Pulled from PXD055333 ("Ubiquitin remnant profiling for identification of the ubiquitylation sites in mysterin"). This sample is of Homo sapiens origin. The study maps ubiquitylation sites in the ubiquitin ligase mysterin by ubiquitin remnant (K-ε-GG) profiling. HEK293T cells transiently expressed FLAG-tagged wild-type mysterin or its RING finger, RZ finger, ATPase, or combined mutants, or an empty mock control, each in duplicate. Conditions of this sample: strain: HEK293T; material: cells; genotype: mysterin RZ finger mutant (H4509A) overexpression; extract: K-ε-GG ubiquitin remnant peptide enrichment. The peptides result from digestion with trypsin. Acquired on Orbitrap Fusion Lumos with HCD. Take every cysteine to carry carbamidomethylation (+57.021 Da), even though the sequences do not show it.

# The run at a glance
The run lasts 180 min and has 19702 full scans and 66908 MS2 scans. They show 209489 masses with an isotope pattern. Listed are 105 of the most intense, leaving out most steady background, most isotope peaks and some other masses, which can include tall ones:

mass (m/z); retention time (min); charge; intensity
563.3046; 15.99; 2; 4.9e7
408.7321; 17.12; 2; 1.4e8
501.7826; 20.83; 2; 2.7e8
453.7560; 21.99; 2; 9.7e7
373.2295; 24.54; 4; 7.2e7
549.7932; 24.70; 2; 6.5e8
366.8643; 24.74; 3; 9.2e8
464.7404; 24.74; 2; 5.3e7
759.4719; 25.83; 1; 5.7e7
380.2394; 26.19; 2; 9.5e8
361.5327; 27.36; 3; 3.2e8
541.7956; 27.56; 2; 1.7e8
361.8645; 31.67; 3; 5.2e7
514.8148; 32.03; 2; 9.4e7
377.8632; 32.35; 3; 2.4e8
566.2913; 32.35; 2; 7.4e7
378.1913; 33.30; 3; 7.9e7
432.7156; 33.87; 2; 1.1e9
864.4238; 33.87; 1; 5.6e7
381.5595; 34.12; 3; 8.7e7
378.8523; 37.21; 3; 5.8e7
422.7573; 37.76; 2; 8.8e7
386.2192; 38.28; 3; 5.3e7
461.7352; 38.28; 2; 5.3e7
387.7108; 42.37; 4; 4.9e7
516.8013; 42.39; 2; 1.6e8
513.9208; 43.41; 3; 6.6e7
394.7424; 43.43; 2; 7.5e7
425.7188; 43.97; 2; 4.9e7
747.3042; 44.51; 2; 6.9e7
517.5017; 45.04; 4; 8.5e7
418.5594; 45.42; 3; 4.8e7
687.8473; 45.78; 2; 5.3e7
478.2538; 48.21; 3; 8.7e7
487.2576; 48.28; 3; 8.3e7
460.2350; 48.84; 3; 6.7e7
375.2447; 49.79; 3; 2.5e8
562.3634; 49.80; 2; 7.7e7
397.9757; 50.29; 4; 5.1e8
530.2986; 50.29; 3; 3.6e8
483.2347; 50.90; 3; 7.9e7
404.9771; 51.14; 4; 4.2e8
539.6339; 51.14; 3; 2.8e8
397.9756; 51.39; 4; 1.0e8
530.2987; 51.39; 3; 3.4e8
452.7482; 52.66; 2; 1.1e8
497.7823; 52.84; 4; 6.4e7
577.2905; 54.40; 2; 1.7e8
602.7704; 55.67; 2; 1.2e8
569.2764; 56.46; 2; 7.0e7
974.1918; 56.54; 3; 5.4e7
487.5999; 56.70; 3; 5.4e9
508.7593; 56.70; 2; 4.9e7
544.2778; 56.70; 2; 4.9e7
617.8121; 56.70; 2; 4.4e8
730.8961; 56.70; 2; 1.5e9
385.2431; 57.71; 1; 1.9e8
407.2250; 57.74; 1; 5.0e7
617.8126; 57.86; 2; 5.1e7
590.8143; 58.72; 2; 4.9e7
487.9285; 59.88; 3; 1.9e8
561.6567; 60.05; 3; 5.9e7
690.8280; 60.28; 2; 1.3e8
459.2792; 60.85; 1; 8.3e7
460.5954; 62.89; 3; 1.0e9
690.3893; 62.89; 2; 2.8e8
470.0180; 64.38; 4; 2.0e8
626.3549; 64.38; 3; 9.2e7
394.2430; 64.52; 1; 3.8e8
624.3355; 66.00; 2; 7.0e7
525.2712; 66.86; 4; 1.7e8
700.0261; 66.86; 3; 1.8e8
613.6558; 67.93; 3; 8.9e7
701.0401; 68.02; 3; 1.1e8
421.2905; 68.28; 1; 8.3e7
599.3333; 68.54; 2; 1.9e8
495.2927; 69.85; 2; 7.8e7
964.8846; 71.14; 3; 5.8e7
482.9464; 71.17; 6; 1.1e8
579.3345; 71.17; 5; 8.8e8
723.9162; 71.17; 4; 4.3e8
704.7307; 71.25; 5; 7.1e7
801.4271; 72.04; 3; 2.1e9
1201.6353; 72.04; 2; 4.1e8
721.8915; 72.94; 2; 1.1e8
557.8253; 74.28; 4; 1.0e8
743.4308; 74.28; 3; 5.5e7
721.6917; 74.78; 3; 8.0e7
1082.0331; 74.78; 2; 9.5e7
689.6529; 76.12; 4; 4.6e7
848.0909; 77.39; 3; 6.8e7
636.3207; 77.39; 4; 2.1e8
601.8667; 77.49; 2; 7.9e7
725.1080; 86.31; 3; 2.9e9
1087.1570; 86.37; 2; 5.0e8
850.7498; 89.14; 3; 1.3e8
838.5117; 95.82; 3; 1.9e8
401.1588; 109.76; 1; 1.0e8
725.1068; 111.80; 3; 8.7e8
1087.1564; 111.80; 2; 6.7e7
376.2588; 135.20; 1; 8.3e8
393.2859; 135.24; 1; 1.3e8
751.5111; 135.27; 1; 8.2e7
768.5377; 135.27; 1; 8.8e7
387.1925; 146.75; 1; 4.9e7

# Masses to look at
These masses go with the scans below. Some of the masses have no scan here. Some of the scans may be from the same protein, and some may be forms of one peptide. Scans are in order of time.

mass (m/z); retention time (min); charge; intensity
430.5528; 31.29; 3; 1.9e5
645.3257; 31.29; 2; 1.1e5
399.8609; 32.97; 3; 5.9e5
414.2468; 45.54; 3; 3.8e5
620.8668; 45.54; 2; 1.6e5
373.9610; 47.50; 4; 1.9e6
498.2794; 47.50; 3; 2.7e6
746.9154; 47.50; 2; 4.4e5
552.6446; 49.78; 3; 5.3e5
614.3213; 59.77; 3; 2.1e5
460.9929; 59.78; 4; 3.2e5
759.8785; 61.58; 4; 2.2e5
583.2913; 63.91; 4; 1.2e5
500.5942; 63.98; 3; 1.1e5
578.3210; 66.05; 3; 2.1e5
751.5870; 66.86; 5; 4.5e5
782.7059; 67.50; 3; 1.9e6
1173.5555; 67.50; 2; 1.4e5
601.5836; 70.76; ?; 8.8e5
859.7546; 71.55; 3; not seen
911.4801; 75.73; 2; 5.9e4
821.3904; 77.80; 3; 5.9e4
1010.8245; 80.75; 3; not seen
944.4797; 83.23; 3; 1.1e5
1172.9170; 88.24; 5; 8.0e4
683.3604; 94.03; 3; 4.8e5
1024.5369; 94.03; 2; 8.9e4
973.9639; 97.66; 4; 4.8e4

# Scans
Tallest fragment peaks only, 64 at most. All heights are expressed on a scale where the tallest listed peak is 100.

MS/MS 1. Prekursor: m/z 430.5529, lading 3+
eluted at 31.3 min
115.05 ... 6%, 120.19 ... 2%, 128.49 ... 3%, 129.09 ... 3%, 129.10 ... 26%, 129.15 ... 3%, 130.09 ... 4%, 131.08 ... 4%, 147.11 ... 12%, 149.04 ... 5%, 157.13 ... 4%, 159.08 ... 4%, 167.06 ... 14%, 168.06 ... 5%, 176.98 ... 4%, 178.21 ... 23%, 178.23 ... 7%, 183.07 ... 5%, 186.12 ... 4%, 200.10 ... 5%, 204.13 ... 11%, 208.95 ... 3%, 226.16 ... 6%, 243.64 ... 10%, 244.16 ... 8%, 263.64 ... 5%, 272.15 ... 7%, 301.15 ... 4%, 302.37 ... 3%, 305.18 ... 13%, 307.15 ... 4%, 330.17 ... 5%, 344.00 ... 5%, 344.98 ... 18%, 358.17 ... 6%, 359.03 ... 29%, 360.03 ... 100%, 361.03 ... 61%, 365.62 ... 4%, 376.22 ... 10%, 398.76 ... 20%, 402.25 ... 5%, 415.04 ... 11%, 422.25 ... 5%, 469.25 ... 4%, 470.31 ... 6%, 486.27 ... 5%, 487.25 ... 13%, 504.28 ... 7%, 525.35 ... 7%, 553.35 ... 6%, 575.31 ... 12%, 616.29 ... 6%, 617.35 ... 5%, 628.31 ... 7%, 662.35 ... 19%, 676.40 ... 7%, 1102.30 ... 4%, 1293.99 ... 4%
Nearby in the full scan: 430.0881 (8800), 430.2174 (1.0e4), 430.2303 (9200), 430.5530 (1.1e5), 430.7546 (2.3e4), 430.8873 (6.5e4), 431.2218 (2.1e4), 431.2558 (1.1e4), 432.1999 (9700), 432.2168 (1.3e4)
Annotation:
  147.11 y1
  204.13 y2
  305.18 y3
  376.22 y4
  504.28 y5
  575.31 y6
  662.35 y7
  115.05 b2
  628.31 b6
  358.17 b7++
  129.10 y1-H2O
  130.09 y1-NH3
  186.12 y2-H2O
  486.27 y5-H2O
  487.25 y5-NH3
  243.64 y5-H2O++
Possible identities:
#1 GGGK[+114.0429]DVSAQATGK (very strong)

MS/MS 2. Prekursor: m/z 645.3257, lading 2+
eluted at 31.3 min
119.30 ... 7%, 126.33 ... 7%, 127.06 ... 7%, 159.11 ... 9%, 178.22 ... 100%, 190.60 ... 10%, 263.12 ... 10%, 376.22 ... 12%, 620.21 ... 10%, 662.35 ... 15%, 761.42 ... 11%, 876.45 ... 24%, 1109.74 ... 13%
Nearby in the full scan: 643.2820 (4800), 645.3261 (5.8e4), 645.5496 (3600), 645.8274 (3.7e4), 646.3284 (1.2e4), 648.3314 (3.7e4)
Annotation:
  376.22 y4
  662.35 y7
  761.42 y8
  876.45 y9
Possible identities:
#1 GGGK[+114.0429]DVSAQATGK (strong)

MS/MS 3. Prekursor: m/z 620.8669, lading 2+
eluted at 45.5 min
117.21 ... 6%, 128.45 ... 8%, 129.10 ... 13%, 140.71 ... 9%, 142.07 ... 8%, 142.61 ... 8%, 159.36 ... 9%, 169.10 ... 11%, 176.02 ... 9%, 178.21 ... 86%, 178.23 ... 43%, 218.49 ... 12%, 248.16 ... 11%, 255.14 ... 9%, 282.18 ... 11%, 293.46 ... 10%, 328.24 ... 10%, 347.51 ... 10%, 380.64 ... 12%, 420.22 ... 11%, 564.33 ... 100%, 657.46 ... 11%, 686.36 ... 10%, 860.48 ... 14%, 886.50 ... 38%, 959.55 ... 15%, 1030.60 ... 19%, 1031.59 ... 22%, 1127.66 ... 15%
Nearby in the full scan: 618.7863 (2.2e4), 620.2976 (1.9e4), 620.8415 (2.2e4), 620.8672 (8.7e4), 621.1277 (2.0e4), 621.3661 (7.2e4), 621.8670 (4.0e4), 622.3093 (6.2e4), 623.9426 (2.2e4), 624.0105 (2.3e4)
Annotation:
  248.16 y2
  860.48 y6
  959.55 y7
  564.33 y9++
  282.18 b3
  129.10 y1-H2O
Possible identities:
#1 IPAVK[+114.0429]EQITK (very strong)

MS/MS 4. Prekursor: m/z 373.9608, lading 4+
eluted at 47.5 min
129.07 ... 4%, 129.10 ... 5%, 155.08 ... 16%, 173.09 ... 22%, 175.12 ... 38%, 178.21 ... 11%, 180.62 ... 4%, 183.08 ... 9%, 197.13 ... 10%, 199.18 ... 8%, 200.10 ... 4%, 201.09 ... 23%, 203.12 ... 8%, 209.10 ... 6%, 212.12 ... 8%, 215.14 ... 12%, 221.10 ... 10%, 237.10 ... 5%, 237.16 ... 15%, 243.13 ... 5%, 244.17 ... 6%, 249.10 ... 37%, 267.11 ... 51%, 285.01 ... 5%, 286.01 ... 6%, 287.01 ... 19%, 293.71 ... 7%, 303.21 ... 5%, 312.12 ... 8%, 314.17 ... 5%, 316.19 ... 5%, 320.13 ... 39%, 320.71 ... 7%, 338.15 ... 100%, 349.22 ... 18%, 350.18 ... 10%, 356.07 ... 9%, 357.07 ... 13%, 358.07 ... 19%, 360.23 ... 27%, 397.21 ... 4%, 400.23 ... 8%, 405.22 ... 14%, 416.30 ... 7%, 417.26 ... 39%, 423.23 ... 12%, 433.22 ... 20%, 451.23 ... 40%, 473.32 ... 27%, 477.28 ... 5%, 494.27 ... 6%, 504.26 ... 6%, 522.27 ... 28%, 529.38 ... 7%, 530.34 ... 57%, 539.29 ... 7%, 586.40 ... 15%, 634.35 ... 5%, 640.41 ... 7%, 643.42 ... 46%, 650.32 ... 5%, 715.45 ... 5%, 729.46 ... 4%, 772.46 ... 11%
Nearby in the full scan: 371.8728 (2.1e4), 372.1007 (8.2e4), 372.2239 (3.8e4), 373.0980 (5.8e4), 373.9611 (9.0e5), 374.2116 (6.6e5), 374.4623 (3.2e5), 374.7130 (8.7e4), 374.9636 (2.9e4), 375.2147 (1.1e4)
Annotation:
  175.12 y1
  417.26 y2
  530.34 y3
  643.42 y4
  772.46 y5
  267.11 b2
  338.15 b3
  451.23 b4
  522.27 b5
  650.32 b6
  400.23 y2-NH3
  477.28 y7-H2O++
  249.10 b2-H2O
  320.13 b3-H2O
  433.22 b4-H2O
  504.26 b5-H2O
  423.23 a4
  494.27 a5
  173.09 int AE-CO
  183.08 int AE-H2O
  200.10 int AQ
  201.09 int AE
  209.10 int HA
  215.14 int EL-CO
  243.13 int EL
  314.17 int AEL
Possible identities:
#1 EHALAQAELLK[+114.0429]R (very strong)

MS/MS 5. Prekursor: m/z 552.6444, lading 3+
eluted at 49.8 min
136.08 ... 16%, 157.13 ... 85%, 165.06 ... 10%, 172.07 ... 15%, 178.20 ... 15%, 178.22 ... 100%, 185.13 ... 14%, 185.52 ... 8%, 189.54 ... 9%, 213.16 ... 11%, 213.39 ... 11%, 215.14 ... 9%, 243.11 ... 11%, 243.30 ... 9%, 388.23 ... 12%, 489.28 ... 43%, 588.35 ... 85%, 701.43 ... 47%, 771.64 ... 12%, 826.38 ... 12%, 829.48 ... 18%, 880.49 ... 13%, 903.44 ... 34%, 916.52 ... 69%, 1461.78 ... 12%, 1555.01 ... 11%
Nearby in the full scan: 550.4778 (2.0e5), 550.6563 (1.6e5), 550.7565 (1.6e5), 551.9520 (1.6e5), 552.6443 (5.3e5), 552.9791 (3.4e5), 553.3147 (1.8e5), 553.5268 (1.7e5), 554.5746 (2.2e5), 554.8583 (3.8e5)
Annotation:
  388.23 y3
  489.28 y4
  588.35 y5
  701.43 y6
  829.48 y7
  916.52 y8
  185.13 b2
  157.13 a2
  172.07 int GN
  213.16 int IV
  243.11 int GNA
Possible identities:
#1 AIGNAAK[+114.0429]SQIVTNVR (very strong)

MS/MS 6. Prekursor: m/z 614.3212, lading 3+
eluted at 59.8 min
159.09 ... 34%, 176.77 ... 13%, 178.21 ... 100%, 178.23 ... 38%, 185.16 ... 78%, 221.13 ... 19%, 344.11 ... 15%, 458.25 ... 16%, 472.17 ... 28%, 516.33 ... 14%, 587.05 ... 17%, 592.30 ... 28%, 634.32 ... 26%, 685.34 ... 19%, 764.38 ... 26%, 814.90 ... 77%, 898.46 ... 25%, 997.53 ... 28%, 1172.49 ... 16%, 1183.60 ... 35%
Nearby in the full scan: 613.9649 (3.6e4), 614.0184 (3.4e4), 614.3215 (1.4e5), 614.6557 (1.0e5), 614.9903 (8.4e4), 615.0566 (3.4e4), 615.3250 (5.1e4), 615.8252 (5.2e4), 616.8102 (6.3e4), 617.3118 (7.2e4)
Annotation:
  898.46 y7
  997.53 y8
  1183.60 y9
  592.30 y9++
  685.34 y10++
  764.38 y12++
  814.90 y13++
  185.16 a2
  159.09 Imm-W
Possible identities:
#1 VITSAWWVYHHQVSK (strong)

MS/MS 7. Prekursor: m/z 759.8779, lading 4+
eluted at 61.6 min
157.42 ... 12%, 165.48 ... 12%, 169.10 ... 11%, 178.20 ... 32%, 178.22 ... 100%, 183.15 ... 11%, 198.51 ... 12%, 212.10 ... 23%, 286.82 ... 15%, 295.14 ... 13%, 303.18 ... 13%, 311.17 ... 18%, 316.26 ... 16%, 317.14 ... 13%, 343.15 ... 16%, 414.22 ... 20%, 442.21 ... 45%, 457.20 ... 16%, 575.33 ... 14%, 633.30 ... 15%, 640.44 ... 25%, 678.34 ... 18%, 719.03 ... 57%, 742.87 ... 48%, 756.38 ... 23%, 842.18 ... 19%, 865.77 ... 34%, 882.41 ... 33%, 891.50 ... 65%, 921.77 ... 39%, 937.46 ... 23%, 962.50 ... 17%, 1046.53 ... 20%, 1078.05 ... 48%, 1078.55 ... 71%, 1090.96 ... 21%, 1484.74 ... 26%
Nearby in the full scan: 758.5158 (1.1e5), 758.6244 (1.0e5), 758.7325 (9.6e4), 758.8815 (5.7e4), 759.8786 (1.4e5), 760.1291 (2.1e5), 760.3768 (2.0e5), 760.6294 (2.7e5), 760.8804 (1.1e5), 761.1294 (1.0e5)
Annotation:
  891.50 y8
  1484.74 y13
  742.87 y13++
  937.46 y15++
  1078.05 y18++
  719.03 y18+++
  865.77 y22+++
  343.15 b3
  442.21 b4
  882.41 b8
  311.17 int PNV
  1078.55 y18++ iso1
Possible identities:
#1 MPNVPNTQPAIM[+15.9949]K[+114.0429]PTEEHPAYTQIAK (weak)

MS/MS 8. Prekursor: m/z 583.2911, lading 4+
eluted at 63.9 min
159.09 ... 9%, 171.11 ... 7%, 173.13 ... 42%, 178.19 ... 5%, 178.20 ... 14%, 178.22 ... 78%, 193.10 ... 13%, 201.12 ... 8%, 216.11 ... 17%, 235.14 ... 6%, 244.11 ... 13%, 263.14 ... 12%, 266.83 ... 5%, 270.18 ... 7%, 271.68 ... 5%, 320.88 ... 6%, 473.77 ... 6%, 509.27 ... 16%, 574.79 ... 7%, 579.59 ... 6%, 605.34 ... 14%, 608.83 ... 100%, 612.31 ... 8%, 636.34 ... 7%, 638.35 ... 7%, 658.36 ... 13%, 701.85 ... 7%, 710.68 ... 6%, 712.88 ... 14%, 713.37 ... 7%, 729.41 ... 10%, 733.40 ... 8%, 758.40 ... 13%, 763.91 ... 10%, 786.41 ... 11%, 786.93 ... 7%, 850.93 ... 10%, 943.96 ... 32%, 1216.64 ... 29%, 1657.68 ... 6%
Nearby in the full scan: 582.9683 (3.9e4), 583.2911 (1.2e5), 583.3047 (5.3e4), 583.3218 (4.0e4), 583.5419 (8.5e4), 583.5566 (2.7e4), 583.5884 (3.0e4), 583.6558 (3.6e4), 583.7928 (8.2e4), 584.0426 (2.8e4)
Annotation:
  758.40 y7
  712.88 y12++
  786.41 y13++
  850.93 y14++
  943.96 y16++
  710.68 y18+++
  201.12 b2
  173.13 a2
  159.09 Imm-W
Possible identities:
#1 SIGWGEEFSLSK[+114.0429]HPQGTEVK (strong)

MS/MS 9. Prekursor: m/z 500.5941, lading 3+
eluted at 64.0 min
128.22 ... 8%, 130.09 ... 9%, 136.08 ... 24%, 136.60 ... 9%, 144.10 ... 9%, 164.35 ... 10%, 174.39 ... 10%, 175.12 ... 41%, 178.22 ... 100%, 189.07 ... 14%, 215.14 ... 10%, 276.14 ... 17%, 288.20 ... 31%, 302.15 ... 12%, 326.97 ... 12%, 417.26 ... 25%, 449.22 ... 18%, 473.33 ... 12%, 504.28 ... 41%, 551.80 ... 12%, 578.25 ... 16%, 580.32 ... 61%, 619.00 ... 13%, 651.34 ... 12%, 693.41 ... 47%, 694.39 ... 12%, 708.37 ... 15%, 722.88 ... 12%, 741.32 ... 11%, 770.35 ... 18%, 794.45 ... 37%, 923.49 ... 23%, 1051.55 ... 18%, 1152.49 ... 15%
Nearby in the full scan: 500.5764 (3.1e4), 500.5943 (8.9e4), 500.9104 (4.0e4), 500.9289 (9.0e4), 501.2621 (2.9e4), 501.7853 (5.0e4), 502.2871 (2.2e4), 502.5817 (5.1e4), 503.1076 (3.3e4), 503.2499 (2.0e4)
Annotation:
  175.12 y1
  417.26 y2
  580.32 y3
  693.41 y4
  794.45 y5
  923.49 y6
  1051.55 y7
  189.07 b2
  302.15 b3
  449.22 b4
  215.14 int TL
  276.14 int FQ
  136.08 Imm-Y
Possible identities:
#1 MGIFQETLYK[+114.0429]R (very strong)

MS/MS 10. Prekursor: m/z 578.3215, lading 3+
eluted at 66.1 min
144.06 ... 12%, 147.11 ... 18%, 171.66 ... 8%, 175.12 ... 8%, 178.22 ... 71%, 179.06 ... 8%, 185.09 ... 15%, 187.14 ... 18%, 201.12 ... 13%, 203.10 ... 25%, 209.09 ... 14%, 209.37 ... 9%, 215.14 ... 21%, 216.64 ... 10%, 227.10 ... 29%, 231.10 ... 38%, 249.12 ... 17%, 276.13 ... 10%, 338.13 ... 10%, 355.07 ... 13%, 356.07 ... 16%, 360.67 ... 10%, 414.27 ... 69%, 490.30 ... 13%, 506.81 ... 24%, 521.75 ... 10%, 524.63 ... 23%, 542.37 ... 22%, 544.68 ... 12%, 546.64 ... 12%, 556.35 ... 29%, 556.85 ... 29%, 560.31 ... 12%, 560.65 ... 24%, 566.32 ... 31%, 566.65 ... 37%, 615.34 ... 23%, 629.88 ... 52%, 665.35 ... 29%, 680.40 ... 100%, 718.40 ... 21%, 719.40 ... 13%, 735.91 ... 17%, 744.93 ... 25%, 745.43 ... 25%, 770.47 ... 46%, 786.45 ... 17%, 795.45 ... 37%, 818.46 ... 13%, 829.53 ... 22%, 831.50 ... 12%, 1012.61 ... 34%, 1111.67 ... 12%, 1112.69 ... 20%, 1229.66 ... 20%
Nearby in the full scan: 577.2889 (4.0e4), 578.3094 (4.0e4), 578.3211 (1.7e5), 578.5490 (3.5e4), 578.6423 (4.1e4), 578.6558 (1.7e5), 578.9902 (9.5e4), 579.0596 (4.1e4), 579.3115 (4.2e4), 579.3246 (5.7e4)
Annotation:
  147.11 y1
  414.27 y4
  542.37 y5
  770.47 y7
  1012.61 y8
  506.81 y8++
  1111.67 y9
  556.35 y9++
  629.88 y10++
  680.40 y11++
  744.93 y12++
  795.45 y13++
  144.06 b1
  735.91 y12-H2O++
  786.45 y13-H2O++
  227.10 b2-H2O
  203.10 int TE-CO
  231.10 int TE
  249.12 int TF
  556.85 y9++ iso1
  745.43 y12++ iso1
Possible identities:
#1 [+42.0106]-TTETFVK[+114.0429]DIKPGLK (very strong)

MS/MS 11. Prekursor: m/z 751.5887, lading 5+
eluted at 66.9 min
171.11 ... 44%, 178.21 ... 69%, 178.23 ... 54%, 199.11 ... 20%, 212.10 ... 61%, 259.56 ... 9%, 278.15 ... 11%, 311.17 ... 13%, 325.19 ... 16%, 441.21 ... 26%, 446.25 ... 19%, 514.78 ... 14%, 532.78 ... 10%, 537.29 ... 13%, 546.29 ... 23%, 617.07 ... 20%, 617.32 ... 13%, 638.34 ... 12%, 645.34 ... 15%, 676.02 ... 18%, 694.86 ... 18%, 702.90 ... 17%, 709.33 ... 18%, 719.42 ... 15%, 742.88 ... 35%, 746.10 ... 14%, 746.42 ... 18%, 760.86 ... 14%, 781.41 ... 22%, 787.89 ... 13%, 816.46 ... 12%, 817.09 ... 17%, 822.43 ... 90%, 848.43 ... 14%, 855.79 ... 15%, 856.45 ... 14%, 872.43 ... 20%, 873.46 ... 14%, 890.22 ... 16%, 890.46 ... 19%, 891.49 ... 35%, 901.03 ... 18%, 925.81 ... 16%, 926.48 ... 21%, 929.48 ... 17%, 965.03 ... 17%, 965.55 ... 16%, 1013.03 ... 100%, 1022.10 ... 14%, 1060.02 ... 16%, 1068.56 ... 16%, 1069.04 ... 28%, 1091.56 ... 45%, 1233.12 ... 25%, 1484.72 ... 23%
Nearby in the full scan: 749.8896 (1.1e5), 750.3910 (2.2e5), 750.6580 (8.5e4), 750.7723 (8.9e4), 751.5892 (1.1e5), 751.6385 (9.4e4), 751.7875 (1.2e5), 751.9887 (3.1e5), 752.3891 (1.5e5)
Annotation:
  891.49 y8
  446.25 y8++
  514.78 y9++
  1484.72 y13
  742.88 y13++
  872.43 y15++
  1013.03 y18++
  1233.12 y22++
  822.43 y22+++
  925.81 y25+++
  199.11 b2
  645.34 b12++
  1068.56 y19-NH3++
  278.15 b3-H2O
  171.11 a2
  212.10 int PGG
  311.17 int PNV
  441.21 int PNTQ
Possible identities:
#1 TPPPGGVK[+114.0429]MPNVPNTQPAIMKPTEEHPAYTQIAK (weak)

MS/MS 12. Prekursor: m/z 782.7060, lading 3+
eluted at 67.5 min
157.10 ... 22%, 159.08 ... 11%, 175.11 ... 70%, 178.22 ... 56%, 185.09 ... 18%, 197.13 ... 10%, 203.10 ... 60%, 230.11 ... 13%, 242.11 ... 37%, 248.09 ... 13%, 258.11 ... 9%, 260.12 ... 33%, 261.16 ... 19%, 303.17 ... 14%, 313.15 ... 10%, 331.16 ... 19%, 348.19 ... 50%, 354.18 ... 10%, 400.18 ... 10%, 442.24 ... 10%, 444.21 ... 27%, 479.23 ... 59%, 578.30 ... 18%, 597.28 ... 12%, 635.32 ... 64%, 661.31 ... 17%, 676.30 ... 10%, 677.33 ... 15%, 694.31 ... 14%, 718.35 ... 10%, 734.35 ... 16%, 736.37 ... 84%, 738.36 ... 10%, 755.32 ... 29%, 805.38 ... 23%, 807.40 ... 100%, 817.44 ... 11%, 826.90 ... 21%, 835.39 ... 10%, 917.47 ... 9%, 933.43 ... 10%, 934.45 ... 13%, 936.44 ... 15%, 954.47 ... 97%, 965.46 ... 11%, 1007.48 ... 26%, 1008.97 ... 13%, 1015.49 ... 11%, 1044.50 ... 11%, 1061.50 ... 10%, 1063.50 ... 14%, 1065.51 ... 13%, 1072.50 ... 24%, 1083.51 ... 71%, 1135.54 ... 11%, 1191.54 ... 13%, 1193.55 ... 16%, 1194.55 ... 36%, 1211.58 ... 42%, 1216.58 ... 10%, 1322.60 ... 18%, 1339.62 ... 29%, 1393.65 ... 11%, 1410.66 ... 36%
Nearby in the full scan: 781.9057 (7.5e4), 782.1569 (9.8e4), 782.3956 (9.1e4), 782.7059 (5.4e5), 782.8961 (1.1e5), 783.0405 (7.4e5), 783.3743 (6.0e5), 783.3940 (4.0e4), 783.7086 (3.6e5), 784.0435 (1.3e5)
Annotation:
  261.16 y2
  348.19 y3
  479.23 y4
  578.30 y5
  635.32 y6
  736.37 y7
  807.40 y8
  954.47 y9
  1083.51 y10
  1211.58 y11
  1339.62 y12
  1410.66 y13
  826.90 y14++
  1072.50 y19++
  203.10 b2
  260.12 b3
  331.16 b4
  694.31 b7
  936.44 b8
  1007.48 b9
  1135.54 b10
  934.45 b17++
  718.35 y7-H2O
  1065.51 y10-H2O
  1193.55 y11-H2O
  1194.55 y11-NH3
  597.28 y11-H2O++
  1322.60 y12-NH3
  661.31 y12-H2O++
  1393.65 y13-NH3
  1063.50 y19-H2O++
  185.09 b2-H2O
  242.11 b3-H2O
  313.15 b4-H2O
  400.18 b5-H2O
  676.30 b7-H2O
  175.11 a2
  303.17 a4
  157.10 int GV
  159.08 int TG
  230.11 int TGA
  258.11 int QE
  442.24 int K[+114.0429]AQ
Possible identities:
#1 TTGASFEK[+114.0429]AQQEFATGVMSNK (very strong)

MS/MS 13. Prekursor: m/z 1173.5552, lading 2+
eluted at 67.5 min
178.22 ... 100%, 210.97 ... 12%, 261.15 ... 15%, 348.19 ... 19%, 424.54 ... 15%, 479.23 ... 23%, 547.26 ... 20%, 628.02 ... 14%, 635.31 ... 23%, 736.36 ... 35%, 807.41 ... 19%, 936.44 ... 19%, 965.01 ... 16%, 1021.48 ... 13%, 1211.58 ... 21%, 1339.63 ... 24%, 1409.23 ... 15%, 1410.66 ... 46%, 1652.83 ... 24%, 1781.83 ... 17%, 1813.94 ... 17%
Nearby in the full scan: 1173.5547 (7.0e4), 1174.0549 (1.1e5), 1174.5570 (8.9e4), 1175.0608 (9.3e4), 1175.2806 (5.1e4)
Same neutral mass as scan 12, at another charge and at about the same time. Shared peaks include that scan's y3, y4, y6, y7, y8, y11, y12 and y13.
Annotation:
  261.15 y2
  348.19 y3
  479.23 y4
  635.31 y6
  736.36 y7
  807.41 y8
  1211.58 y11
  1339.63 y12
  1410.66 y13
  1652.83 y14
  1781.83 y15
  936.44 b8
  547.26 b6-H2O
Possible identities:
#1 TTGASFEK[+114.0429]AQQEFATGVMSNK (very strong)

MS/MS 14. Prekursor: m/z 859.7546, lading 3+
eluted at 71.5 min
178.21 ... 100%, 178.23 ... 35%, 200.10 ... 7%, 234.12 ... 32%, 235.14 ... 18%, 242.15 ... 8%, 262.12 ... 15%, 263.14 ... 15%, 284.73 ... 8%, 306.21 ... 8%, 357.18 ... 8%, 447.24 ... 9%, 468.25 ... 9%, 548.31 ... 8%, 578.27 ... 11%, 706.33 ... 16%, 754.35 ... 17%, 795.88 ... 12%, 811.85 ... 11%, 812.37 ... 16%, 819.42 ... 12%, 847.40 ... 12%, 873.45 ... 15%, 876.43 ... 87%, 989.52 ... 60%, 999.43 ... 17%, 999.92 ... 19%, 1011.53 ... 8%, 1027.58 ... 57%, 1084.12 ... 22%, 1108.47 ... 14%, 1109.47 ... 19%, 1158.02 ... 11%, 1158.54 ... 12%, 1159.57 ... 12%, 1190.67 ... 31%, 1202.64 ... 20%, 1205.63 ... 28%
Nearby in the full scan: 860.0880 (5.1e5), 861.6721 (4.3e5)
Annotation:
  447.24 y4
  578.27 y5
  706.33 y6
  819.42 y7
  876.43 y8
  989.52 y9
  1202.64 y11
  262.12 b2
  234.12 a2
Possible identities:
#1 NFSDNQLQEGK[+114.0429]NVIGLQMGTNR (strong)

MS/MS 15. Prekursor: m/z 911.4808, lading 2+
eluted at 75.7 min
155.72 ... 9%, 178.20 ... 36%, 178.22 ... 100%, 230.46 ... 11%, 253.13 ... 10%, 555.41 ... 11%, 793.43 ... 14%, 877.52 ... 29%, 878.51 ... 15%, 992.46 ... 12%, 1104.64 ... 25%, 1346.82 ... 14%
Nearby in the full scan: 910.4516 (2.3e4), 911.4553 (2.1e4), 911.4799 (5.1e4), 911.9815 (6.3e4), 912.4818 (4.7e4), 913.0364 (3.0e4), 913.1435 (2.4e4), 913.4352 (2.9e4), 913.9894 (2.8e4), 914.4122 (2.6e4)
Annotation:
  877.52 y7
  1104.64 y9
  793.43 y12-H2O++
Possible identities:
#1 MSQEK[+114.0429]QVTVLELFR (weak)

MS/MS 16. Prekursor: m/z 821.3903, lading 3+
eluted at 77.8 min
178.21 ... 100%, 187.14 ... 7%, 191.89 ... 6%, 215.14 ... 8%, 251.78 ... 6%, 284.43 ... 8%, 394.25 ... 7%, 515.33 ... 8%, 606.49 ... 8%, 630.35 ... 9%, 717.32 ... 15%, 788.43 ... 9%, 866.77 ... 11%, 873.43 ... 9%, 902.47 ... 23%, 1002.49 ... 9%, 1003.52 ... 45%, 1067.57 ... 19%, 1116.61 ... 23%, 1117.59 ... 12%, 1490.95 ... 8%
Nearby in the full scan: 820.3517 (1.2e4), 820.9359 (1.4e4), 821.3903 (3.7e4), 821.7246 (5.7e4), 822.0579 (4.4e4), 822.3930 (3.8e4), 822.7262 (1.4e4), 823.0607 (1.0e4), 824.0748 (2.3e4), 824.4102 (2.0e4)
Annotation:
  515.33 y4
  630.35 y5
  788.43 y7
  902.47 y8
  1003.52 y9
  1116.61 y10
  873.43 y16++
  717.32 b5
  187.14 int LT-CO
  215.14 int LT
Possible identities:
#1 GCK[+114.0429]WAPDGSCILTNSADNILR (strong)

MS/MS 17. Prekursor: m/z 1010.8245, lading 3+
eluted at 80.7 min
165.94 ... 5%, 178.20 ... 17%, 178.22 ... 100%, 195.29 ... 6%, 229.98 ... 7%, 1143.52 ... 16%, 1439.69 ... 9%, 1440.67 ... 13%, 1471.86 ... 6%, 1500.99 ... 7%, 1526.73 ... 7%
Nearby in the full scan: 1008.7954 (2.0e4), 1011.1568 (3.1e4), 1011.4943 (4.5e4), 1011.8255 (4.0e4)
Annotation:
  1143.52 y10
  1439.69 y13
  1526.73 y14
Possible identities:
#1 K[+114.0429]QGQSGIISCIAFSPAQPLYACGSYGR (weak)

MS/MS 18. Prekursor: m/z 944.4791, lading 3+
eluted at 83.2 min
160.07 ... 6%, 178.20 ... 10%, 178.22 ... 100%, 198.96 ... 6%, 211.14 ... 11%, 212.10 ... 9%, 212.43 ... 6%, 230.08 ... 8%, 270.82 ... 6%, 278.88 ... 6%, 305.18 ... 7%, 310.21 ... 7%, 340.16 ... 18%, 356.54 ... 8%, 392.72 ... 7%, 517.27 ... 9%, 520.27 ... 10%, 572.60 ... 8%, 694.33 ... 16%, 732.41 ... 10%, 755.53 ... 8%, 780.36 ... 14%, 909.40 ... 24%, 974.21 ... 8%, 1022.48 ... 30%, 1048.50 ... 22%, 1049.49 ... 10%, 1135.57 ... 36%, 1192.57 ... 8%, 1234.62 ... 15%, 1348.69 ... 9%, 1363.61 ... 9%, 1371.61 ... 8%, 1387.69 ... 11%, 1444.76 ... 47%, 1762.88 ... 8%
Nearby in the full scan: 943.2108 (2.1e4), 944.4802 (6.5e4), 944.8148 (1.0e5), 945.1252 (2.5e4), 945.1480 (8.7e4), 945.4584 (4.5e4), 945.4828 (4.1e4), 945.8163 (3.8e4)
Annotation:
  305.18 y3
  520.27 y6
  780.36 y8
  909.40 y9
  1022.48 y10
  1135.57 y11
  1234.62 y12
  1444.76 y14
  732.41 b5
  1048.50 b8
  694.33 b11++
  211.14 int PL
  212.10 int NP
  310.21 int PLV
  340.16 int PNQ
Possible identities:
#1 TK[+114.0429]QFIDSNPNQPLVILEMESGASAK (strong)

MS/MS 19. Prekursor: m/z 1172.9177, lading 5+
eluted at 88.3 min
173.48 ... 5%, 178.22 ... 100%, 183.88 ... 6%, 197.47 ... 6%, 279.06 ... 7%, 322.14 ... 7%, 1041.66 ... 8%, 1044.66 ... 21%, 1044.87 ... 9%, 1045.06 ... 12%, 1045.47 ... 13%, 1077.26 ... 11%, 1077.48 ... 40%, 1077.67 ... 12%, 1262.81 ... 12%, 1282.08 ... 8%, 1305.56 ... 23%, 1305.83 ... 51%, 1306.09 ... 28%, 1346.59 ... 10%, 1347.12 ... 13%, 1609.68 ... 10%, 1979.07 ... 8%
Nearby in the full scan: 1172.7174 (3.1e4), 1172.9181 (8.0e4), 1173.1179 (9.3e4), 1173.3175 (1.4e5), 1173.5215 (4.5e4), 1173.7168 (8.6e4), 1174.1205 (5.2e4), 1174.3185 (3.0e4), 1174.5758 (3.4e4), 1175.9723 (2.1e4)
Annotation: nothing assigned
Possible identities: unassigned

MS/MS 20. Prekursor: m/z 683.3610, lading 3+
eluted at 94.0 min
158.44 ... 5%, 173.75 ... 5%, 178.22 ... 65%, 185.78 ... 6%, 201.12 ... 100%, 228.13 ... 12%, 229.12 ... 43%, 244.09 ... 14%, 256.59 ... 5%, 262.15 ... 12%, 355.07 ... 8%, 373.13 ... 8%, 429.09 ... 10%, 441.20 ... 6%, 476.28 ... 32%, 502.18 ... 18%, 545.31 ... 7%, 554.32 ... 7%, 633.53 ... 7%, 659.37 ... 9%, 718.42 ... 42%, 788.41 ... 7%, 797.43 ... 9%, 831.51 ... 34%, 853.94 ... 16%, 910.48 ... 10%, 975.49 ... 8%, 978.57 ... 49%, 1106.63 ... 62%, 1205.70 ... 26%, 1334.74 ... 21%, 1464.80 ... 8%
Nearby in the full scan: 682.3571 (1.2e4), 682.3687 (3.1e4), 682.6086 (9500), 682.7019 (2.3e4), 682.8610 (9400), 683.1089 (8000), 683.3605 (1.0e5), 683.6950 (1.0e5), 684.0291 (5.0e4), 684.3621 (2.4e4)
Annotation:
  262.15 y2
  476.28 y4
  718.42 y5
  831.51 y6
  978.57 y7
  1106.63 y8
  1205.70 y9
  1334.74 y10
  853.94 y13++
  910.48 y14++
  229.12 b2
  545.31 y8-NH3++
  788.41 y12-NH3++
  201.12 a2
  228.13 int IN
  244.09 int NE
Possible identities:
#1 DIINEEEVQFLK[+114.0429]TLSR (very strong)

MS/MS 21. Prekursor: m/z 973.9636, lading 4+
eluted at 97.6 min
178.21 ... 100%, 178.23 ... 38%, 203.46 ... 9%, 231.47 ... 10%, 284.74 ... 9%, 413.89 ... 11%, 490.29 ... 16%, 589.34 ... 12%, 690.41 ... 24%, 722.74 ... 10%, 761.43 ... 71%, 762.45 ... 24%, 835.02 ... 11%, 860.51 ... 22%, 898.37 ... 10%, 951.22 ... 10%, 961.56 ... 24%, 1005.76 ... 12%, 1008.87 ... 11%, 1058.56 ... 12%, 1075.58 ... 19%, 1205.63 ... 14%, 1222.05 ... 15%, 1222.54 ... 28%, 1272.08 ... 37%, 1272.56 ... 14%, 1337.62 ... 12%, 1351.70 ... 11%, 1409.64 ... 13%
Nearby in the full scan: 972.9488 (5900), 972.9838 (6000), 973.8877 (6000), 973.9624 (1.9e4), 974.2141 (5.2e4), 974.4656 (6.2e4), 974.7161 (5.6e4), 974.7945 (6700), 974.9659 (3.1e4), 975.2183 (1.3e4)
Annotation:
  490.29 y4
  690.41 y6
  761.43 y7
  860.51 y8
  961.56 y9
  1075.58 y10
  1351.70 y12
  1222.05 b21++
  1409.64 b24++
  1058.56 y10-NH3
  1222.54 b21++ iso1
Possible identities:
#1 GLEVTDDSPK[+114.0429]YNYHLDSSGSYVFENTVATVMALR (strong)

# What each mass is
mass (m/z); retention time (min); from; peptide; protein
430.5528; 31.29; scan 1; GGGK[+114.0429]DVSAQATGK; AARS1
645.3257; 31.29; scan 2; GGGK[+114.0429]DVSAQATGK; AARS1
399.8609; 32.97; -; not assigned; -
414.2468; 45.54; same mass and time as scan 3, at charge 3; IPAVK[+114.0429]EQITK; HSPA4L
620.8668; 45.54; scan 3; IPAVK[+114.0429]EQITK; HSPA4L
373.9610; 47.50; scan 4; EHALAQAELLK[+114.0429]R; SCAMP1
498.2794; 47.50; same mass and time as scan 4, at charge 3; EHALAQAELLK[+114.0429]R; SCAMP1
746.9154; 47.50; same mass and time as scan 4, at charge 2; EHALAQAELLK[+114.0429]R; SCAMP1
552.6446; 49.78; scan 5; AIGNAAK[+114.0429]SQIVTNVR; HSPA4L
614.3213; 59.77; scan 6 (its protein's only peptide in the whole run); VITSAWWVYHHQVSK; NEMF (rests on one peptide)
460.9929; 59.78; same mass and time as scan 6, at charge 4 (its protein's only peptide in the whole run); VITSAWWVYHHQVSK; NEMF (rests on one peptide)
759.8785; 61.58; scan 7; MPNVPNTQPAIM[+15.9949]K[+114.0429]PTEEHPAYTQIAK (uncertain); SCAMP1, if the peptide is right
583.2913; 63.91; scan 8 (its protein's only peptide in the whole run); SIGWGEEFSLSK[+114.0429]HPQGTEVK; ZBTB8OS (rests on one peptide)
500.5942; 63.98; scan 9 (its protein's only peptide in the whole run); MGIFQETLYK[+114.0429]R; SLC35B4 (rests on one peptide)
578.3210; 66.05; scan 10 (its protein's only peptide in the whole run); [+42.0106]-TTETFVK[+114.0429]DIKPGLK; NABP2 (rests on one peptide)
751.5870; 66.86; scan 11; TPPPGGVK[+114.0429]MPNVPNTQPAIMKPTEEHPAYTQIAK (uncertain); SCAMP1, if the peptide is right
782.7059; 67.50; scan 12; TTGASFEK[+114.0429]AQQEFATGVMSNK; SCAMP1
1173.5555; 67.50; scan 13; TTGASFEK[+114.0429]AQQEFATGVMSNK; SCAMP1
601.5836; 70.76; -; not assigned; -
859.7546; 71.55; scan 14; NFSDNQLQEGK[+114.0429]NVIGLQMGTNR; TAGLN2
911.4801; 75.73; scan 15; MSQEK[+114.0429]QVTVLELFR (uncertain); SLC2A3 (or a close relative), if the peptide is right
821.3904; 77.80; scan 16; GCK[+114.0429]WAPDGSCILTNSADNILR; WRAP53
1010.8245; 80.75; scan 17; K[+114.0429]QGQSGIISCIAFSPAQPLYACGSYGR (uncertain); WRAP53, if the peptide is right
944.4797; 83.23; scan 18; TK[+114.0429]QFIDSNPNQPLVILEMESGASAK; AARS1
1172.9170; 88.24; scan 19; not assigned; -
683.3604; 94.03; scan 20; DIINEEEVQFLK[+114.0429]TLSR; AARS1
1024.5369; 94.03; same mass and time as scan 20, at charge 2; DIINEEEVQFLK[+114.0429]TLSR; AARS1
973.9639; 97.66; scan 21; GLEVTDDSPK[+114.0429]YNYHLDSSGSYVFENTVATVMALR; AARS1

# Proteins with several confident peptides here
- Scans 1, 2, 18, 20 and 21: 4 peptides of Alanine--tRNA ligase, cytoplasmic (AARS1, P49588). These scans cover residues 373-388, 477-510, 845-869 and 931-943 of its 968 residues.
- Scans 3 and 5: 2 peptides of Heat shock 70 kDa protein 4L (HSPA4L, O95757). These scans cover residues 47-61 and 347-356 of its 839 residues.
- Scans 4, 12 and 13: 2 peptides of Secretory carrier-associated membrane protein 1 (SCAMP1, O15126). These scans cover residues 79-90 and 291-311 of its 338 residues. Scans 7 and 11 may belong here too.